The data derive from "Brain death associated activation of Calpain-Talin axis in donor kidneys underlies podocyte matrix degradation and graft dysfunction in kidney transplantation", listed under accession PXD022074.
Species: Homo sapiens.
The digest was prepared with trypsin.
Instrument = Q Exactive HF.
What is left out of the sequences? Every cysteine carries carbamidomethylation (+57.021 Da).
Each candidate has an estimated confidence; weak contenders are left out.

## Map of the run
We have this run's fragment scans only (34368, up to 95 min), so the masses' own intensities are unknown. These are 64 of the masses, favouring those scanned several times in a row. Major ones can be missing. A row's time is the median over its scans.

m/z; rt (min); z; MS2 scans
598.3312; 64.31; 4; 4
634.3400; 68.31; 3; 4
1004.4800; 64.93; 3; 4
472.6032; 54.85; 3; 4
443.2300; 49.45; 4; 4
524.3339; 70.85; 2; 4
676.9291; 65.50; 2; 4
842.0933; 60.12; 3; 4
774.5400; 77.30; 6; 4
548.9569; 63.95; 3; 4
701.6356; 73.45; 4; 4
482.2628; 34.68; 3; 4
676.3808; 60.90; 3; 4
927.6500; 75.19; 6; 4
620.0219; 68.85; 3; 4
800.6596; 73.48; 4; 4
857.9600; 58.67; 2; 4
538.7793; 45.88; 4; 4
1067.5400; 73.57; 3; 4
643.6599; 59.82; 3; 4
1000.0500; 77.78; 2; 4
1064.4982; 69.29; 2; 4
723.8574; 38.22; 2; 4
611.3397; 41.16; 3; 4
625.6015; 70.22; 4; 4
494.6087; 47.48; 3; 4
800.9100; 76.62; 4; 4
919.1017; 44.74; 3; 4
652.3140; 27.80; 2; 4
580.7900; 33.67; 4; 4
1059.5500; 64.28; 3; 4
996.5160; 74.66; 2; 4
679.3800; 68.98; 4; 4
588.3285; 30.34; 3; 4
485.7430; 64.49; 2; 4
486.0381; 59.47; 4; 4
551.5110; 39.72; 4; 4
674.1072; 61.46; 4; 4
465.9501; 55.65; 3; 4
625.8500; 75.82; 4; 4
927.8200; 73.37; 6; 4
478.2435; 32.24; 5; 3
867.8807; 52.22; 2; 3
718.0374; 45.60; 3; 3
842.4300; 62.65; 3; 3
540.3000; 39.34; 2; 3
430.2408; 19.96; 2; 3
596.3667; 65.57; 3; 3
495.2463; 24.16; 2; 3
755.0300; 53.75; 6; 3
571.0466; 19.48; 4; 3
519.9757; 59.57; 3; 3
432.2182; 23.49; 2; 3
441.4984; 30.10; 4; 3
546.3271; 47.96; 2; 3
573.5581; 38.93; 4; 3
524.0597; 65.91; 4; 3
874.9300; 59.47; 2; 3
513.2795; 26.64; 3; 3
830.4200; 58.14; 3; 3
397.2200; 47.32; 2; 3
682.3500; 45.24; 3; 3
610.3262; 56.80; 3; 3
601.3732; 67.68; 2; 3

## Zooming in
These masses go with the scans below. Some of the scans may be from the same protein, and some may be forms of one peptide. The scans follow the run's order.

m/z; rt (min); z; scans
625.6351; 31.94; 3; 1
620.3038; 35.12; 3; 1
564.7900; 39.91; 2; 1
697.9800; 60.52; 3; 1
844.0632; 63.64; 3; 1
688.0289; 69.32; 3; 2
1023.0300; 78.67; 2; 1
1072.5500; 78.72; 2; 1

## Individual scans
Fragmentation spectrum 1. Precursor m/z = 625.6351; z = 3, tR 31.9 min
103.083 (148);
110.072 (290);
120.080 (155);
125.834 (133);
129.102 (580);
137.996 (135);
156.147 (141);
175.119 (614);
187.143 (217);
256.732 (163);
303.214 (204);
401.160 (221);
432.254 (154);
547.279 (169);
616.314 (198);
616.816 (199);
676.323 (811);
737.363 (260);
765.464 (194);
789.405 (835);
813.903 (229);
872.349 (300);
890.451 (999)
Candidates, best first:
  TM[Oxidation]HDSVNALTLEDEKR (prob. 0.99)
Matched peaks: 110.072 [Imm-H], 175.119 [y1], 303.214 [y2], 401.160 [b7^2], 432.254 [y3], 547.279 [y4], 676.323 [y5], 789.405 [y6], 813.903 [y14^2], 872.349 [b8], 890.451 [y7]

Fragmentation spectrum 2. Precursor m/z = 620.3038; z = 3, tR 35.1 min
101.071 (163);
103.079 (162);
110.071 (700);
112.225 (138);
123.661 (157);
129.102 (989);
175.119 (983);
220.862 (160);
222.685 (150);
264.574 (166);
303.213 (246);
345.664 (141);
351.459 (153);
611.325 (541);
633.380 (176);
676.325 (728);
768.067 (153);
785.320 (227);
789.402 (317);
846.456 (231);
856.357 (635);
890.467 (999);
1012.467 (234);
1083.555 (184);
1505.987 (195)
Against scan 1, the neutral mass is about 15.99 Da lighter. Recurring here: scan 1's y1, y2, y5, y6 and y7. Moved by the same mass: that scan's b8 to 856.357.
Candidates, best first:
  TMHDSVNALTLEDEKR (prob. 0.90)
Matched peaks: 110.071 [Imm-H], 175.119 [y1], 303.213 [y2], 676.325 [y5], 785.320 [b7], 789.402 [y6], 856.357 [b8], 890.467 [y7]

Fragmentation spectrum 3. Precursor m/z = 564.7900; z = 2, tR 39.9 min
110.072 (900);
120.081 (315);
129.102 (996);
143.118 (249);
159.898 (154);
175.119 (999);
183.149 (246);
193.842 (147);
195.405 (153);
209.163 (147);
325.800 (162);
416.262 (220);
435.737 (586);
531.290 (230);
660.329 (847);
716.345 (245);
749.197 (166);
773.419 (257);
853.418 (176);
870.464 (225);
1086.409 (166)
Candidates, best first:
  SGGGPLEDLQR (prob. 0.90)
Matched peaks: 175.119 [y1], 416.262 [y3], 435.737 [y7^2], 531.290 [y4], 660.329 [y5], 773.419 [y6], 870.464 [y7]

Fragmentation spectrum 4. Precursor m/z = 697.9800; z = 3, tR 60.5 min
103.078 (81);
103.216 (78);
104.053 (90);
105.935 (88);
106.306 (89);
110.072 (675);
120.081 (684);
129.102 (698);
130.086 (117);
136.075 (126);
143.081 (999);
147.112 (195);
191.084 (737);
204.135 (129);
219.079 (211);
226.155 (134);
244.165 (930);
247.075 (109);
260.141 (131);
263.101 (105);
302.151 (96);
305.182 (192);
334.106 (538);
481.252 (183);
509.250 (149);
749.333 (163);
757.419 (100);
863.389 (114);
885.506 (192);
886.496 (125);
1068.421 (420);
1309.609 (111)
Candidates, best first:
  SMDFIGMIKECDESGFPK isolated at M+1 (prob. 0.90)
Matched peaks: 104.053 [Imm-M], 120.081 [Imm-F], 129.102 [y1-18], 130.086 [y1-17], 147.112 [y1], 191.084 [a2], 219.079 [b2], 226.155 [y2-18], 244.165 [y2], 247.075 [int(MD)], 263.101 [int(DF)], 302.151 [int(IGM)], 334.106 [b3], 749.333 [y13^2], 1068.421 [y9], 1309.609 [y11]

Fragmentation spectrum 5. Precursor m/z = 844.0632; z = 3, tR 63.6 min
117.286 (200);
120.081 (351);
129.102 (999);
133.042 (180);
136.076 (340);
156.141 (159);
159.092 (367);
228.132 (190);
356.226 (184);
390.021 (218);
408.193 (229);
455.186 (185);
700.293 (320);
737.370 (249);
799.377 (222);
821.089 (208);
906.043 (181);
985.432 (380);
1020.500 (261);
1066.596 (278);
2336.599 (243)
Candidates, best first:
  LKNPQDYINCAEVWVEYTCK (prob. 0.90)
Matched peaks: 129.102 [y1-18], 133.042 [Imm-C(cam)], 136.076 [Imm-Y], 159.092 [Imm-W], 356.226 [b3], 408.193 [y3], 455.186 [int(NPQD)], 700.293 [y5], 799.377 [y6], 985.432 [y7]

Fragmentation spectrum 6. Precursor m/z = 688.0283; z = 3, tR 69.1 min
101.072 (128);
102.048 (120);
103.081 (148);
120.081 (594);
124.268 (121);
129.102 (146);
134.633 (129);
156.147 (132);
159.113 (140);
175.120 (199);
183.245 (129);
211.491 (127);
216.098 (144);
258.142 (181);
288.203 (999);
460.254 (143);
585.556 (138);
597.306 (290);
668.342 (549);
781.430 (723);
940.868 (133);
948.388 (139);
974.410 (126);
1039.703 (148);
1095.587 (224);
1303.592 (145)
Candidates, best first:
  QSSLGLSFFNSILAHGDLR (prob. 0.90)
Matched peaks: 101.072 [a1], 120.081 [Imm-F], 175.120 [y1], 216.098 [b2], 258.142 [int(SLG)], 288.203 [y2], 460.254 [y4], 597.306 [y5], 668.342 [y6], 781.430 [y7], 1095.587 [y10]

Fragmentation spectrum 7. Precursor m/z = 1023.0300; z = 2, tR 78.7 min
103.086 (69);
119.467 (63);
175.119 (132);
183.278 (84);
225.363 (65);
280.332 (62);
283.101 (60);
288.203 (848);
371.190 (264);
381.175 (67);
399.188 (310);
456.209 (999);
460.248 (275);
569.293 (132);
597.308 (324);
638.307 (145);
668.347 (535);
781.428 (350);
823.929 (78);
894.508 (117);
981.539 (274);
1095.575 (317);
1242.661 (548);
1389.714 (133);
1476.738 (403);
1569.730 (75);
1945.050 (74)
Against scan 6, the neutral mass is about 17.02 Da lighter. Recurring here: that scan's y1, y2, y4, y5, y6, y7 and y10.
Candidates, best first:
  [Gln->pyro-Glu]-QSSLGLSFFNSILAHGDLR (prob. 0.99)
Matched peaks: 175.119 [y1], 288.203 [y2], 371.190 [a4], 381.175 [b4-18], 399.188 [b4], 456.209 [b5], 460.248 [y4], 569.293 [b6], 597.308 [y5], 638.307 [b7-18], 668.347 [y6], 781.428 [y7], 823.929 [y15^2], 894.508 [y8], 981.539 [y9], 1095.575 [y10], 1242.661 [y11], 1389.714 [y12], 1476.738 [y13]

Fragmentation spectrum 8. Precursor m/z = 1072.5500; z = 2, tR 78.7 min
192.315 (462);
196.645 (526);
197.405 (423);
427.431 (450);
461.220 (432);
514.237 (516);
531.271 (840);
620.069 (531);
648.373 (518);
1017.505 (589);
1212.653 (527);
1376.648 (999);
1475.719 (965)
Candidates, best first:
  LAGQEGLVEMVLLMEPGAMR (prob. 0.60)
  other (prob. 0.40)
Matched peaks: 514.237 [y5-17], 531.271 [y5], 1017.505 [y9], 1376.648 [y12], 1475.719 [y13]

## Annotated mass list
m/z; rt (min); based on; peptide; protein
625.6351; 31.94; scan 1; TM[Oxidation]HDSVNALTLEDEKR; VPS35L
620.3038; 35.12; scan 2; TMHDSVNALTLEDEKR; VPS35L
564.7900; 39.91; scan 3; SGGGPLEDLQR; PARP10
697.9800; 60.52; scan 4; SMDFIGMIKECDESGFPK isolated at M+1; VPS35L
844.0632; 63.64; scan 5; LKNPQDYINCAEVWVEYTCK; VPS35L
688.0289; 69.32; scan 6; QSSLGLSFFNSILAHGDLR; VPS35L
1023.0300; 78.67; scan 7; [Gln->pyro-Glu]-QSSLGLSFFNSILAHGDLR; VPS35L
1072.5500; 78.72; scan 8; LAGQEGLVEMVLLMEPGAMR (uncertain); PARP10, if the peptide is right

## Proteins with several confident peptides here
- Scans 1, 2, 4, 5, 6 and 7: 4 peptides of VPS35 endosomal protein-sorting factor-like (VPS35L, Q7Z3J2). These scans cover residues 444-461, 496-515, 616-631 and 887-905 of its 963 residues.